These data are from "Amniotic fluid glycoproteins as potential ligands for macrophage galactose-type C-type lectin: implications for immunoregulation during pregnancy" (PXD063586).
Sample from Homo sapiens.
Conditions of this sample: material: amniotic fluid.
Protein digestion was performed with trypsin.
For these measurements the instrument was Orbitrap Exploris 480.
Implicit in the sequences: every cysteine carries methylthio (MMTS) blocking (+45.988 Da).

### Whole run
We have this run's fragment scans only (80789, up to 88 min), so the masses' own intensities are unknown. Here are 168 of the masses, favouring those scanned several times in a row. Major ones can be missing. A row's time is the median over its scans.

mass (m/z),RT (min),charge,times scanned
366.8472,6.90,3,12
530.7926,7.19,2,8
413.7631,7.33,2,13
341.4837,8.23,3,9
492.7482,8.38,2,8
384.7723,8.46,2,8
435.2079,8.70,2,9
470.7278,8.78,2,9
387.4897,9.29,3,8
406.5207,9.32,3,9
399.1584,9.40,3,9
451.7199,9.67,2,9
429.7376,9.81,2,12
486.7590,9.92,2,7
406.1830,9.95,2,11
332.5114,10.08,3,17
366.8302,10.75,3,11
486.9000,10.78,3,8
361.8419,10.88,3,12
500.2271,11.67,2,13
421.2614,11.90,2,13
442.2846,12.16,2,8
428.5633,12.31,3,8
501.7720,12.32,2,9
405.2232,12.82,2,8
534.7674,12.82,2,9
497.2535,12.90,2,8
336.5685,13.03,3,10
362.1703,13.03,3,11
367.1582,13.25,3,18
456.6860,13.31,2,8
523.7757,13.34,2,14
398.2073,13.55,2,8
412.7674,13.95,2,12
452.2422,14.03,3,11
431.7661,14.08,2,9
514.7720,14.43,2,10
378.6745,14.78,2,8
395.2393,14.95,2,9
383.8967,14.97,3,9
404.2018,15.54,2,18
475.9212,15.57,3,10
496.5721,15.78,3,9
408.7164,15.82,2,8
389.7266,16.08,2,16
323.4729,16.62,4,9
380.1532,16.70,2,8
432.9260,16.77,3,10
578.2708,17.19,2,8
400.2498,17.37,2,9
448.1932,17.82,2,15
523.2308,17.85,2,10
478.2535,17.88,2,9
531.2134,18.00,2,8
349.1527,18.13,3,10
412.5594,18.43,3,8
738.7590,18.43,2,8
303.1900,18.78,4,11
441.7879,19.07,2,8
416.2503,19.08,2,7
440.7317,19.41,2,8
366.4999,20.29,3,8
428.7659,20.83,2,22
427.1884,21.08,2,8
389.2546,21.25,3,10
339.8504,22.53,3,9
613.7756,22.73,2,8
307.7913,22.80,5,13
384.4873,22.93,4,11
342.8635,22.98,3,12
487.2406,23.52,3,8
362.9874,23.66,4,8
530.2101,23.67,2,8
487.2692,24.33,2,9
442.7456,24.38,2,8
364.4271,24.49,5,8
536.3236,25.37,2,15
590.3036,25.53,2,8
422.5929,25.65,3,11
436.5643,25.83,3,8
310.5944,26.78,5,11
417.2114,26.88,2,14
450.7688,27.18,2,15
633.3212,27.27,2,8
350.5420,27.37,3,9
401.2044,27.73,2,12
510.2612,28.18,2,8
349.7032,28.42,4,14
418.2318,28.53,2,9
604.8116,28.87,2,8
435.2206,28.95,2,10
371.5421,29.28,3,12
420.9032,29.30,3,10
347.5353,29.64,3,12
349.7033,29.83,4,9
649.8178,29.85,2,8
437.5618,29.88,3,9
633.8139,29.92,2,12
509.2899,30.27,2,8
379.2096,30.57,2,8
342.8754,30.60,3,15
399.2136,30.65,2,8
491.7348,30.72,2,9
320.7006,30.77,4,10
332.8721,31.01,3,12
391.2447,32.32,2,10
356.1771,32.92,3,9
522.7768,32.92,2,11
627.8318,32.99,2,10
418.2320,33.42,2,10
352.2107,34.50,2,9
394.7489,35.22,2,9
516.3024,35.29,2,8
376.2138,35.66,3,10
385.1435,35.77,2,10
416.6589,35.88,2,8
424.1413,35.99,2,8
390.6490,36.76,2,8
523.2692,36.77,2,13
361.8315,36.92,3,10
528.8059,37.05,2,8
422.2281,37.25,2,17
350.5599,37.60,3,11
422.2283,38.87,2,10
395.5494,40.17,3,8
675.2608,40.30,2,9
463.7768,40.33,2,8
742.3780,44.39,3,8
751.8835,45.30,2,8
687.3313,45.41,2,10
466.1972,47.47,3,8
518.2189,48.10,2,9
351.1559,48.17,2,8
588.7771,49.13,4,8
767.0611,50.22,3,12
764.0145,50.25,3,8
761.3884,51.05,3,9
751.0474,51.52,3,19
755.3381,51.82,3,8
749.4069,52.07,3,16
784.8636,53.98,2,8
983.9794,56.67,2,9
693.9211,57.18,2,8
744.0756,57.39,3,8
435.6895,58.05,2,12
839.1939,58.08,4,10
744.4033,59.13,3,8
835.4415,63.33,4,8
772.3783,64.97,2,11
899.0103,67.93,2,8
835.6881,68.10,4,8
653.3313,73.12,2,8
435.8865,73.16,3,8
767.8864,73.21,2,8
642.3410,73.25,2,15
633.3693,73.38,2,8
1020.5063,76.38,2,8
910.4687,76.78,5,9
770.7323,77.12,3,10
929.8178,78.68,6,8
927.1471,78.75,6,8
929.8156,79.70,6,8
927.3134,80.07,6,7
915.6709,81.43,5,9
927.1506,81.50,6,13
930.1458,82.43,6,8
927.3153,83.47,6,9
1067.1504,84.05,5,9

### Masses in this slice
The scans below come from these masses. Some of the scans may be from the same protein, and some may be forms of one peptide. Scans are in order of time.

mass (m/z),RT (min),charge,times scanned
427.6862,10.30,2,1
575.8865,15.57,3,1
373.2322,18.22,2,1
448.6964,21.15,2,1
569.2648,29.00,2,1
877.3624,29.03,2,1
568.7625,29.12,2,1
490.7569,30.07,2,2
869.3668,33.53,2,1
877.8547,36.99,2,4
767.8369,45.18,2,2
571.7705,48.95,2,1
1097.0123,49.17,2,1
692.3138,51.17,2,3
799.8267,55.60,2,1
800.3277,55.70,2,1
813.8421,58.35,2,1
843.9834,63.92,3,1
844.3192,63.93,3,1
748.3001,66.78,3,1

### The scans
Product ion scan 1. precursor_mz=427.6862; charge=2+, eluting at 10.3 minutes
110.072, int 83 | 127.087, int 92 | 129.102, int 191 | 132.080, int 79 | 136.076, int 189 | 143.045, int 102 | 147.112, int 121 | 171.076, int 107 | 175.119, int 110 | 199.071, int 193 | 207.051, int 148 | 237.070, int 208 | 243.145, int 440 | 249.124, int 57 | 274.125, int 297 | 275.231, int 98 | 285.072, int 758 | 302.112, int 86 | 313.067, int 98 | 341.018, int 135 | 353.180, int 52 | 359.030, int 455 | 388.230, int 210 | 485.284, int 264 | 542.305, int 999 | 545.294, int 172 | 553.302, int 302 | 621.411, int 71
Annotation: 175.119 y1+ +R, 388.230 y4+ +GVG, 485.284 y5+ +P, 243.145 y5++, 542.305 y6+ +G, 313.067 b2+ +CY, 285.072 a2+, 136.076 immonium Y
Call: CYGPGVGR
Reliability: 95%
Alternative assignments: none

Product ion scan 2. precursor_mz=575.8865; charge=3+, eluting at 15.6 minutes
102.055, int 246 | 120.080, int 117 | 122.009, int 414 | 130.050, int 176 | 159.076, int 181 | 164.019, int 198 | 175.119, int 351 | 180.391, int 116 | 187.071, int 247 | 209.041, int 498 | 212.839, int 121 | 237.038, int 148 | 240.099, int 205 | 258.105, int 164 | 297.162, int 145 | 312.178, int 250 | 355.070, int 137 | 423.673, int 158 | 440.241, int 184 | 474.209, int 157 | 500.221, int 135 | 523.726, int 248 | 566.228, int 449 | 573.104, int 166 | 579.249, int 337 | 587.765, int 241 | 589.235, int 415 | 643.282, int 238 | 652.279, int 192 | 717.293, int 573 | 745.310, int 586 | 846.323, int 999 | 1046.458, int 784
Annotation: 175.119 y1+ +R, 312.178 y2+ +H, 440.241 y3+ +Q, 589.235 y4+ +C, 717.293 y5+ +Q, 846.323 y6+ +E, 423.673 y6++, 1046.458 y8+ +SL, 523.726 y8++, 587.765 y9++ +Q, 652.279 y10++ +E, 745.310 y12++ +GE, 237.038 b2+ +CS, 579.249 y9-NH3++, 643.282 y10-H2O++, 122.009 a1+, 209.041 a2+, 159.076 internal GE-CO, 187.071 internal GE, 102.055 immonium E
Call: CSGEEQSLEQCQHR
Reliability: 99%
Alternative assignments: none

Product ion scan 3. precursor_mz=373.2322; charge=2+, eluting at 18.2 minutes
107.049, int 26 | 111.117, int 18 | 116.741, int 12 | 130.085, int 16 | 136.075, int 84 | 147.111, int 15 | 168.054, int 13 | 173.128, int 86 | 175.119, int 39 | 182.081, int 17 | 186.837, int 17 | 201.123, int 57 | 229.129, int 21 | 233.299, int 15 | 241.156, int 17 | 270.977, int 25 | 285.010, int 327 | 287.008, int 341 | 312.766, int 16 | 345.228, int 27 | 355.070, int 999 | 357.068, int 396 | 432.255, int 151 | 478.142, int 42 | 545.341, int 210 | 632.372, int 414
Annotation: 175.119 y1+ +R, 345.228 y3+ +VA, 432.255 y4+ +S, 545.341 y5+ +I, 632.372 y6+ +S, 201.123 b2+ +IS, 229.129 y2-NH3+, 173.128 a2+
Call: ISISVAR
Reliability: 99%
Alternative assignments: none

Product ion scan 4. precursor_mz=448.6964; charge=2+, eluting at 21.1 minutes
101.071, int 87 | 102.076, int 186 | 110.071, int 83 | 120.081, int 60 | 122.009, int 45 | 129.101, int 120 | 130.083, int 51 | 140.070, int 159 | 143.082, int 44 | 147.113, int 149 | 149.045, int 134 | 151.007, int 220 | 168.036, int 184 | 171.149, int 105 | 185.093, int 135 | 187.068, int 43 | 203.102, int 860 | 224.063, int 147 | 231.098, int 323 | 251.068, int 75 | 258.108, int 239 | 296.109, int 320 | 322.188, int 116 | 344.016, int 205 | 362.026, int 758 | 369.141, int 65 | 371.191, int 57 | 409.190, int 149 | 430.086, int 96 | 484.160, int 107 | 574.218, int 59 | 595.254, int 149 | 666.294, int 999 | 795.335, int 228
Annotation: 147.113 y1+ +K, 296.109 y2+ +C, 409.190 y3+ +L, 595.254 y5+ +AD, 666.294 y6+ +A, 795.335 y7+ +E, 231.098 b2+ +TE, 129.101 y1-H2O+, 203.102 a2+, 143.082 internal AA, 258.108 internal AAD, 371.191 internal AADL
Call: TEAADLCK
Reliability: 99%
Alternative assignments: none

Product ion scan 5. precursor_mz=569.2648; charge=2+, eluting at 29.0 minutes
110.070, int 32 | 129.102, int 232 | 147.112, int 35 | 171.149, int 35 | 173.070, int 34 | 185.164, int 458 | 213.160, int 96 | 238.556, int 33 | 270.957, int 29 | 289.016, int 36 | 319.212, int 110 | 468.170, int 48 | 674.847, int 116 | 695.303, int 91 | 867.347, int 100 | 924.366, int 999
Annotation: 468.170 y4+, 695.303 y6+ +NL, 867.347 y8+ +GD, 924.366 y9+ +G, 213.160 b2+ +LV, 185.164 a2+
Call: LVGGDNLCSGR via the M+1 peak
Reliability: 90%
Alternative assignments: none

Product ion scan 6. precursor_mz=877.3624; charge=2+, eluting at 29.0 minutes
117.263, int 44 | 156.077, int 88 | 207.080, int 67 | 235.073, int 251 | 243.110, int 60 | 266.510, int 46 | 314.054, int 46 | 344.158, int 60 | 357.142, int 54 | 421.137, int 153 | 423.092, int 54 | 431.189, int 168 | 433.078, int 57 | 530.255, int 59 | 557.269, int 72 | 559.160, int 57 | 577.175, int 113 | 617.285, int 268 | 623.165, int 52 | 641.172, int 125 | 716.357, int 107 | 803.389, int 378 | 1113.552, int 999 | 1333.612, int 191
Annotation: 156.077 y1+ +H, 243.110 y2+ +S, 344.158 y3+ +T, 431.189 y4+ +S, 530.255 y5+ +V, 617.285 y6+ +S, 716.357 y7+ +V, 803.389 y8+ +S, 1113.552 y11+ +PNV, 235.073 b2+ +M(ox)S, 421.137 b4+ +GE, 641.172 b6+ +CA, 357.142 b4-CH4SO+, 577.175 b6-CH4SO+, 623.165 b6-H2O+, 207.080 a2+
Call: M(ox)SGECAPNVSVSVSTSH
Reliability: 99%
Alternative assignments: none

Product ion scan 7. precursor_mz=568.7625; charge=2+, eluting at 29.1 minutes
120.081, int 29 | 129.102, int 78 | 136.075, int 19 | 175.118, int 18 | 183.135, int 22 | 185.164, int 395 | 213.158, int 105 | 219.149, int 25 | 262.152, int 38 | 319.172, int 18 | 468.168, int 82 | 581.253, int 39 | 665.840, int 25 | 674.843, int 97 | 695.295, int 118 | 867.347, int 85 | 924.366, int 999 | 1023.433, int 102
Annotation: 175.118 y1+ +R, 319.172 y3+ +SG, 468.168 y4+ +C, 581.253 y5+ +L, 695.295 y6+ +N, 867.347 y8+ +GD, 924.366 y9+ +G, 1023.433 y10+ +V, 213.158 b2+ +LV, 185.164 a2+
Call: LVGGDNLCSGR
Reliability: 99%
Alternative assignments: none

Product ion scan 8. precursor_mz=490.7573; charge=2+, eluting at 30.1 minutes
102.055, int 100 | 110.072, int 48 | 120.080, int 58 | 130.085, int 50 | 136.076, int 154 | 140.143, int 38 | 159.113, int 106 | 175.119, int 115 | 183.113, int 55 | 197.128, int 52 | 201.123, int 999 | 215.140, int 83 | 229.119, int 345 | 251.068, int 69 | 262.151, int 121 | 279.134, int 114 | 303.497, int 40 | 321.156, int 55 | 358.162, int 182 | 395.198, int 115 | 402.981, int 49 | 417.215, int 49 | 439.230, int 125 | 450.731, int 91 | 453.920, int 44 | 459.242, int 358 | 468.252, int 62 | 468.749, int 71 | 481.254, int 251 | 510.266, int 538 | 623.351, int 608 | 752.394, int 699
Annotation: 175.119 y1+ +R, 439.230 y3+ +TY, 510.266 y4+ +A, 623.351 y5+ +I, 752.394 y6+ +E, 229.119 b2+ +DI, 358.162 b3+ +E, 321.156 y2-NH3+, 201.123 a2+, 102.055 immonium E, 136.076 immonium Y
Call: DIEIATYR
Reliability: 50%
Alternative assignments: DLEIATYR (confidence 50%)
The I/L forms fit the peaks equally well.

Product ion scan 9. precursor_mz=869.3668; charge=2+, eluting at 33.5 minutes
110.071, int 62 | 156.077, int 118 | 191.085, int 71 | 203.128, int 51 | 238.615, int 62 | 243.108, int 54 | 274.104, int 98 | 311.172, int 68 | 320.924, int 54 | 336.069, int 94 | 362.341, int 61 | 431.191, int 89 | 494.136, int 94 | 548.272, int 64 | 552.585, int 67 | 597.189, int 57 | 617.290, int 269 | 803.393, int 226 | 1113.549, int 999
Relative to scan 6, the neutral mass is about 15.99 Da lighter. Recurring here: that scan's y1+, y2+, y4+, y6+, y8+ and y11+.
Annotation: 156.077 y1+ +H, 243.108 y2+ +S, 431.191 y4+ +ST, 617.290 y6+ +SV, 803.393 y8+ +SV, 1113.549 y11+ +PNV, 548.272 y11-H2O++, 191.085 a2+, 274.104 internal SGE, 311.172 internal PNV, 336.069 internal GEC, 110.071 immonium H
Call: MSGECAPNVSVSVSTSH
Reliability: 90%
Alternative assignments: none

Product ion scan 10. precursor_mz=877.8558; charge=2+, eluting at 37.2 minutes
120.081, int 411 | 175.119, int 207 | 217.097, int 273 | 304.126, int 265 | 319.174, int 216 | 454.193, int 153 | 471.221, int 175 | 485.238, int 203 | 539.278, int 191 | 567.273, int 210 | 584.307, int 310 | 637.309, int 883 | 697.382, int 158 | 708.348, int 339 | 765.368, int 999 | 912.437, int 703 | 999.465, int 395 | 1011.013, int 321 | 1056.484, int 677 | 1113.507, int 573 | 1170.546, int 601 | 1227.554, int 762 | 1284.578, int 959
Annotation: 175.119 y1+ +R, 319.174 y3+ +GS, 637.309 y7+, 708.348 y8+ +A, 765.368 y9+ +G, 912.437 y10+ +F, 999.465 y11+ +S, 1056.484 y12+ +G, 1113.507 y13+ +G, 1170.546 y14+ +G, 1227.554 y15+ +G, 1284.578 y16+ +G, 217.097 b2-H2O+, 304.126 b3-H2O+, 120.081 immonium F
Call: FSSCGGGGGSFGAGGGFGSR
Reliability: 99%
Alternative assignments: none

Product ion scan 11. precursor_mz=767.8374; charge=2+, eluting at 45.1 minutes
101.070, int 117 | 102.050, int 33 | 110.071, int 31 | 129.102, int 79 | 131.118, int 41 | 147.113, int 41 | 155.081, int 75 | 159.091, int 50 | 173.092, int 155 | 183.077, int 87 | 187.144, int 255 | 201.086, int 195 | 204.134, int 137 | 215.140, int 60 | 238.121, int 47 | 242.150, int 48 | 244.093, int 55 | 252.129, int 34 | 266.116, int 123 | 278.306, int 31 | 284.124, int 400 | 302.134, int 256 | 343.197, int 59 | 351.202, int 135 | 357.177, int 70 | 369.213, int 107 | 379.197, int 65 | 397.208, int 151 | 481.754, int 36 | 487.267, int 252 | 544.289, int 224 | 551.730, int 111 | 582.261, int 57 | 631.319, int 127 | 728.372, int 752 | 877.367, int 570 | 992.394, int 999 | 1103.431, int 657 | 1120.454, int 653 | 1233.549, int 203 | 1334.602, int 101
Annotation: 147.113 y1+ +K, 204.134 y2+ +G, 487.267 y4+ +PW, 544.289 y5+ +G, 631.319 y6+ +S, 728.372 y7+ +P, 877.367 y8+ +C, 992.394 y9+ +D, 1120.454 y10+ +Q, 1233.549 y11+ +L, 201.086 b2+ +EA, 302.134 b3+ +T, 129.102 y1-H2O+, 1103.431 y10-NH3+, 551.730 y10-H2O++, 183.077 b2-H2O+, 284.124 b3-H2O+, 397.208 b4-H2O+, 173.092 a2+, 155.081 internal GP, 187.144 internal TL-CO, 215.140 internal TL, 242.150 internal LQ, 244.093 internal QD, 343.197 internal TLQ, 357.177 internal LQD, 101.070 immonium Q, 159.091 immonium W
Call: EATLQDCPSGPWGK
Reliability: 99%
Alternative assignments: none

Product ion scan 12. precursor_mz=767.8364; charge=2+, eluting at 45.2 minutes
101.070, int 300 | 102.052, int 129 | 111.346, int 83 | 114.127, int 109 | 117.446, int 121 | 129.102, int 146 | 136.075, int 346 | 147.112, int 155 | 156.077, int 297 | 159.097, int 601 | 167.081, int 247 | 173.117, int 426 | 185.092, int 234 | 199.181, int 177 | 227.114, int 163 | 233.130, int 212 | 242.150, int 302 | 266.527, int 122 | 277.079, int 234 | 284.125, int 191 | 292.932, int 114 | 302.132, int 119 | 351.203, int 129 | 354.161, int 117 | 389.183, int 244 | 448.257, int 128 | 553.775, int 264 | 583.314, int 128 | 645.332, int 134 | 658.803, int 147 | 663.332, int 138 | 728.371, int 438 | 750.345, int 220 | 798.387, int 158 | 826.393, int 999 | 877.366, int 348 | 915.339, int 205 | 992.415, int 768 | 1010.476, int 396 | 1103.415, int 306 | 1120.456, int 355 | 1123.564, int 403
The same precursor as scan 11 and at about the same time. Shared peaks include scan 11's b3+, y1+, y7+, y8+ and y10+.
Annotation: 147.112 y1+ +K, 728.371 y7+, 877.366 y8+ +C, 1120.456 y10+ +QD, 302.132 b3+ +EAT, 129.102 y1-H2O+, 1103.415 y10-NH3+, 284.125 b3-H2O+, 101.070 immonium Q
Call: EATLQDCPSGPWGK
Reliability: 90%
Alternative assignments: none

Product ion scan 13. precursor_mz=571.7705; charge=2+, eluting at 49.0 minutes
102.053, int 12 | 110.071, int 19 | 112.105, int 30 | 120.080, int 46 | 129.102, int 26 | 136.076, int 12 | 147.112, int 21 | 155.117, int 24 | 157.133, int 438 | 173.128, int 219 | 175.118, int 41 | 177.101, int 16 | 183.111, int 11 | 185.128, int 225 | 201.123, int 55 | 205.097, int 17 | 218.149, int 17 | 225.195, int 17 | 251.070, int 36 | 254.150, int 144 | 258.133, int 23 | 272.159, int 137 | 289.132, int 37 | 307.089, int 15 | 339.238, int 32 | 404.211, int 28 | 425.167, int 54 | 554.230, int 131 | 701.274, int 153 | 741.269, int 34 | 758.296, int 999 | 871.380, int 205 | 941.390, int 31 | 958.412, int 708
Annotation: 175.118 y1+ +R, 425.167 y3+ +TC, 701.274 y5+ +FE, 758.296 y6+ +G, 871.380 y7+ +I, 958.412 y8+ +S, 185.128 b2+ +AL, 272.159 b3+ +S, 307.089 y2-NH3+, 741.269 y6-NH3+, 941.390 y8-NH3+, 254.150 b3-H2O+, 157.133 a2+, 173.128 internal LS-CO, 177.101 internal GF-CO, 183.111 internal LS-H2O, 201.123 internal LS, 205.097 internal GF, 120.080 immonium F
Call: ALSIGFETCR
Reliability: 99%
Alternative assignments: none

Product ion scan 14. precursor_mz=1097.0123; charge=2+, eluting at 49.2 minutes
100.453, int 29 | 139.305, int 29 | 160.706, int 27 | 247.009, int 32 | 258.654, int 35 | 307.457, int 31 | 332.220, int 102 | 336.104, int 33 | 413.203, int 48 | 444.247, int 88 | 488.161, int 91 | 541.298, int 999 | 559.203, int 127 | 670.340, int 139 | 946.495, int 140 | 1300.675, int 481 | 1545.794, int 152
Annotation: 444.247 y4+, 541.298 y5+ +P, 670.340 y6+ +E, 946.495 y8+ +LY, 1300.675 y12+, 1545.794 y15+ +SGT, 488.161 b5-H2O+, 559.203 b6-H2O+
Call: ELGCGAASGTPSGILYEPPAEK
Reliability: 90%
Alternative assignments: none

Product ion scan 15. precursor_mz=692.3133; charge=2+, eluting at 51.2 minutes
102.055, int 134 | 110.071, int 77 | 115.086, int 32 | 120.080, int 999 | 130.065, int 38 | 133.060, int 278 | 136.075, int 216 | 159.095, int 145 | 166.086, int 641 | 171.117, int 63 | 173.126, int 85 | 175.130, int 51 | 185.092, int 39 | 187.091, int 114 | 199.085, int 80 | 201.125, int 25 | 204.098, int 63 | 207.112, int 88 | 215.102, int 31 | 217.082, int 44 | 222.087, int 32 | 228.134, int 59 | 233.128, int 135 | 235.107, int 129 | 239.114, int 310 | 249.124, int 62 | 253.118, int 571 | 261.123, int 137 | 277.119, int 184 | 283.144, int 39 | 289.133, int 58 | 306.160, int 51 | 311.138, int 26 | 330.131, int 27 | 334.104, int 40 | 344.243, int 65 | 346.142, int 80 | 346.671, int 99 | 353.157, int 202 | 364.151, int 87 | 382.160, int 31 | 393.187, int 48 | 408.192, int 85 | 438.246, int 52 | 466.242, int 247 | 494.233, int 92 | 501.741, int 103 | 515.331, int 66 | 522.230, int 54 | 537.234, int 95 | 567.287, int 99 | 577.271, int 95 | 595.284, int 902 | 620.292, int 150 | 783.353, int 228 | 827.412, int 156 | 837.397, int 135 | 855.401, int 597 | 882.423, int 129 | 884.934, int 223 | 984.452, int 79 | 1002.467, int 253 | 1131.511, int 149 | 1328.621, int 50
Annotation: 166.086 y1+ +F, 253.118 y2+ +S, 382.160 y3+ +E, 239.114 b2+ +TH, 353.157 b3+ +N, 466.242 b4+ +L, 595.284 b5+ +E, 346.671 b6++ +P, 855.401 b7+ +Y, 1002.467 b8+ +F, 501.741 b8++, 1131.511 b9+ +E, 235.107 y2-H2O+, 364.151 y3-H2O+, 577.271 b5-H2O+, 837.397 b7-H2O+, 984.452 b8-H2O+, 438.246 a4+, 567.287 a5+, 217.082 internal ES, 228.134 internal NL, 233.128 internal PY-CO, 249.124 internal FE-CO, 261.123 internal PY, 277.119 internal FE, 283.144 internal YF-CO, 311.138 internal YF, 408.192 internal PYF, 494.233 internal HNLE, 537.234 internal EPYF, 102.055 immonium E, 110.071 immonium H, 120.080 immonium F, 136.075 immonium Y
Call: THNLEPYFESF
Reliability: 99%
Alternative assignments: none

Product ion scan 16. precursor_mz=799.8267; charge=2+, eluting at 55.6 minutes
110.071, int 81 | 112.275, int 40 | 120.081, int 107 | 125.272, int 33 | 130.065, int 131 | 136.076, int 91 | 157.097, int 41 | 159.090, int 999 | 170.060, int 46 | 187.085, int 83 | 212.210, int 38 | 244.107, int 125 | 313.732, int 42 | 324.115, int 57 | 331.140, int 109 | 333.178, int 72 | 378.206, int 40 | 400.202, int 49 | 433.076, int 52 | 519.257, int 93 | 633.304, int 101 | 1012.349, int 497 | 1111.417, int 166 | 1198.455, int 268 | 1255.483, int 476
Annotation: 333.178 y3+ +GEK, 519.257 y4+ +W, 633.304 y5+ +N, 1012.349 y8+ +CDD, 1111.417 y9+ +V, 1198.455 y10+ +S, 1255.483 y11+ +G, 157.097 b2+ +GV, 400.202 b4+ +WG, 244.107 internal WG, 331.140 internal WGS, 159.090 immonium W
Call: GVWGSVCDDNWGEK via the M+1 peak
Reliability: 99%
Alternative assignments: none

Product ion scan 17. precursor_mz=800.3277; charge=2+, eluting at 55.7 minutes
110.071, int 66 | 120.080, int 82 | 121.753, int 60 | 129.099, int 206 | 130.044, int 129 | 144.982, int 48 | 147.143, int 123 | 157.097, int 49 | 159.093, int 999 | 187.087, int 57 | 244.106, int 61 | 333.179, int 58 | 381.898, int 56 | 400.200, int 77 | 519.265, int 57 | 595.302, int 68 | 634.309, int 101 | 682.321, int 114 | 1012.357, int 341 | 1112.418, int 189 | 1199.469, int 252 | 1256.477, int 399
Annotation: 333.179 y3+ +GEK, 519.265 y4+ +W, 1012.357 y8+, 157.097 b2+ +GV, 400.200 b4+ +WG, 159.093 immonium W
Call: GVWGSVCDDNWGEK via the M+2 peak
Reliability: 90%
Alternative assignments: none

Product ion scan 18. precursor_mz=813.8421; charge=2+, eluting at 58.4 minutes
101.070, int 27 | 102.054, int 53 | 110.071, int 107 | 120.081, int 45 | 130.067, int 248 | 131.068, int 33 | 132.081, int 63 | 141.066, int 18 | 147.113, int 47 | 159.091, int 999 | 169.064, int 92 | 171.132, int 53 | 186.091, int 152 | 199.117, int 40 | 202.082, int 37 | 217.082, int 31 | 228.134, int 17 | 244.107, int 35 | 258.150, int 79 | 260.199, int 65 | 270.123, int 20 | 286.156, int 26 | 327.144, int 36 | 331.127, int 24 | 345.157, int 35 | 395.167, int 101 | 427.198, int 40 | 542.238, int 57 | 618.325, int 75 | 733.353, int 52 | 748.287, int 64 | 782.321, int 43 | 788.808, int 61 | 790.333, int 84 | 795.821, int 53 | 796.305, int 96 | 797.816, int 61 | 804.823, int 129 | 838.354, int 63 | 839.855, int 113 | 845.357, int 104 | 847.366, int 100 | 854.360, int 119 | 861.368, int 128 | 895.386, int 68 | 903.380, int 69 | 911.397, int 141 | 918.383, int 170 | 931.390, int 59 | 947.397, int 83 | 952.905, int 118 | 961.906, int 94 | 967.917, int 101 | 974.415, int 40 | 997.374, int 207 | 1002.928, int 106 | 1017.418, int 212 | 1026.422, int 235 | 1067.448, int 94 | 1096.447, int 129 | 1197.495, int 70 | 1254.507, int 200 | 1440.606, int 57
Annotation: 147.113 y1+ +K, 260.199 y2+ +I, 618.325 y5+ +GWD, 733.353 y6+ +D, 997.374 y8+ +CD, 1096.447 y9+ +V, 1197.495 y10+ +T, 1254.507 y11+ +G, 1440.606 y12+ +W, 186.091 b2+ +GQ, 169.064 b2-NH3+, 804.823 p-NH3++, 327.144 internal WGT-H2O, 345.157 internal WGT, 101.070 immonium Q, 159.091 immonium W
Call: GQWGTVCDDGWDIK via the M+1 peak
Reliability: 99%
Alternative assignments: none

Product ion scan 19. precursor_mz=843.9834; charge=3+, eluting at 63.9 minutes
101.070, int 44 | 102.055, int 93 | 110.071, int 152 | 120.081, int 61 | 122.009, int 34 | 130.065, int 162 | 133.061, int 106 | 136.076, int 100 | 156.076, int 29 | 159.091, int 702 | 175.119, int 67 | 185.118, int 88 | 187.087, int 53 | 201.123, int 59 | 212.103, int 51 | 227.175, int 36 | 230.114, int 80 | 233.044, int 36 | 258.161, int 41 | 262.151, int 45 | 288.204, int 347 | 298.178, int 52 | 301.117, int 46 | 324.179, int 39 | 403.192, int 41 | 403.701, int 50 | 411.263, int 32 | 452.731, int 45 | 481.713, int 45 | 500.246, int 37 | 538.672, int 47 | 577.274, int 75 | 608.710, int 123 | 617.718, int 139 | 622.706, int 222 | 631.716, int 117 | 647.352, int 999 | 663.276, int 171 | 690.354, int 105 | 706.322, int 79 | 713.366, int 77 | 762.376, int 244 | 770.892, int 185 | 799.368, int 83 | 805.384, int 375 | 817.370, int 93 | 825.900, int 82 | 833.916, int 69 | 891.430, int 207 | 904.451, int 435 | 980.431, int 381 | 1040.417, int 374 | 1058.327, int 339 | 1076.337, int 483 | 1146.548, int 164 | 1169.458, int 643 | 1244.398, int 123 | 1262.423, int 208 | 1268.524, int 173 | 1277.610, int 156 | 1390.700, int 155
Annotation: 175.119 y1+ +R, 288.204 y2+ +L, 647.352 y5+ +PFD, 324.179 y5++, 762.376 y6+ +D, 891.430 y7+ +E, 1040.417 y8+ +C, 1169.458 y9+ +E, 1268.524 y10+ +V, 1076.337 b9+, 538.672 b9++, 1262.423 b10+ +W, 631.716 b10++, 1058.327 b9-H2O+, 1244.398 b10-H2O+, 622.706 b10-H2O++, 102.055 immonium E, 110.071 immonium H, 120.081 immonium F, 159.091 immonium W
Call: NTCNHDEDTWVECEDPFDLR
Reliability: 90%
Alternative assignments: none

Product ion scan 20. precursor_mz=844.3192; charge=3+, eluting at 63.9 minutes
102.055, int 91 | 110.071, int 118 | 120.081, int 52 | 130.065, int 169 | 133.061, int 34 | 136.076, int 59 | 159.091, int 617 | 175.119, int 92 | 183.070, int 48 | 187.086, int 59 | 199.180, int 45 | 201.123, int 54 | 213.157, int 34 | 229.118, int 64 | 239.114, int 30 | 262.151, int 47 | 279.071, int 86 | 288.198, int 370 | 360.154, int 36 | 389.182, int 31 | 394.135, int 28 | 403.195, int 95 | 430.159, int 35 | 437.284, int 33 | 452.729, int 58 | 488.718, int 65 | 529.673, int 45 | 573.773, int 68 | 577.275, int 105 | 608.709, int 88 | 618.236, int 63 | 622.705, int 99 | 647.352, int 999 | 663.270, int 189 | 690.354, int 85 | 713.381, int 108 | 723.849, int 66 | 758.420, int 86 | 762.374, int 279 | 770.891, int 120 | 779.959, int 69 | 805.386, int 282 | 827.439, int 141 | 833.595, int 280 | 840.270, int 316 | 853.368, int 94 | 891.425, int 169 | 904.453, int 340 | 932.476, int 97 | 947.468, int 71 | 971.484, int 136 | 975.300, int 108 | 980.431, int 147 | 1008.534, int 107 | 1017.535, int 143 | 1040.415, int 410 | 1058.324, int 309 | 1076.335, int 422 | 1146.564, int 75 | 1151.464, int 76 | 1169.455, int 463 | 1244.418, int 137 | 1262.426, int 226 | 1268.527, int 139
Annotation: 175.119 y1+ +R, 288.198 y2+ +L, 647.352 y5+ +PFD, 762.374 y6+ +D, 891.425 y7+ +E, 1040.415 y8+ +C, 1169.455 y9+ +E, 1268.527 y10+ +V, 975.300 b8+, 1076.335 b9+ +T, 1262.426 b10+ +W, 1151.464 y9-H2O+, 1058.324 b9-H2O+, 529.673 b9-H2O++, 1244.418 b10-H2O+, 622.705 b10-H2O++, 201.123 internal VE-CO, 229.118 internal VE, 360.154 internal DPF, 102.055 immonium E, 110.071 immonium H, 120.081 immonium F, 159.091 immonium W
Call: NTCNHDEDTWVECEDPFDLR via the M+1 peak
Reliability: 99%
Alternative assignments: none

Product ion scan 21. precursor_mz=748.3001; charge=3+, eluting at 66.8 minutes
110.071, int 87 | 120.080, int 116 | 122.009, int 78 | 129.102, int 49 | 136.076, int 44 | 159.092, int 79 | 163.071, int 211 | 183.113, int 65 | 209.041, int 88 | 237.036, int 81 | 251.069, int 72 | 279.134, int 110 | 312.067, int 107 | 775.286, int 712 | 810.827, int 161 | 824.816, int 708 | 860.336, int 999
Annotation: 163.071 y2+ +SG, 312.067 y3+ +C, 775.286 b12++, 824.816 b13++ +V, 860.336 b14++ +A, 209.041 internal CS-CO, 237.036 internal CS, 110.071 immonium H, 120.080 immonium F, 159.092 immonium W
Call: FWGFHDCTHQEDVAVICSG
Reliability: 90%
Alternative assignments: none

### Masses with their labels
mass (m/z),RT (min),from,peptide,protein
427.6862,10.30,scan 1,CYGPGVGR,CD5L
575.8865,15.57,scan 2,CSGEEQSLEQCQHR,CD5L
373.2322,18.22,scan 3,ISISVAR,"KRT1 (or a close relative), a contaminant"
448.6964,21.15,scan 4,TEAADLCK,CD44
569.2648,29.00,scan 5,LVGGDNLCSGR via the M+1 peak,CD5L
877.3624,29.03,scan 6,M(ox)SGECAPNVSVSVSTSH,"KRT1 (or a close relative), a contaminant"
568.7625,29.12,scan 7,LVGGDNLCSGR,CD5L
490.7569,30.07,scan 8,DIEIATYR (I or L uncertain),"KRT1 (or a close relative), a contaminant"
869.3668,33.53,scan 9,MSGECAPNVSVSVSTSH,"KRT1 (or a close relative), a contaminant"
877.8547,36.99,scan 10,FSSCGGGGGSFGAGGGFGSR,"KRT1 (or a close relative), a contaminant"
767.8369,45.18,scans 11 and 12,EATLQDCPSGPWGK,CD5L
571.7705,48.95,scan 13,ALSIGFETCR,CD44
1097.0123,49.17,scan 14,ELGCGAASGTPSGILYEPPAEK,CD5L
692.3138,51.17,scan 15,THNLEPYFESF,"KRT1 (or a close relative), a contaminant"
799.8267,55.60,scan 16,GVWGSVCDDNWGEK via the M+1 peak,CD5L
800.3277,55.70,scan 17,GVWGSVCDDNWGEK via the M+2 peak,CD5L
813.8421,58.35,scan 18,GQWGTVCDDGWDIK via the M+1 peak,CD5L
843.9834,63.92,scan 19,NTCNHDEDTWVECEDPFDLR,CD5L
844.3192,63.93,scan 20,NTCNHDEDTWVECEDPFDLR via the M+1 peak,CD5L
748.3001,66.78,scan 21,FWGFHDCTHQEDVAVICSG,CD5L

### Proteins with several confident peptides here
- Scans 1, 2, 5, 7, 11, 12, 14, 16, 17, 18, 19, 20 and 21: 9 peptides of CD5 antigen-like (CD5L, O43866). These scans cover residues 43-56, 64-85, 212-256, 263-276, 300-307 and 315-347 of its 347 residues.
- Scans 3, 6, 8, 9, 10 and 15: 5 peptides of Keratin, type II cytoskeletal 1 (KRT1, P04264), a common contaminant. These scans cover residues 46-65, 76-82, 224-234, 476-483 and 493-509 of its 644 residues. 1 of the peptides could also come from a close relative.
- Scans 4 and 13: 2 peptides of CD44 antigen (CD44, P16070). These scans cover residues 47-54 and 69-78 of its 742 residues.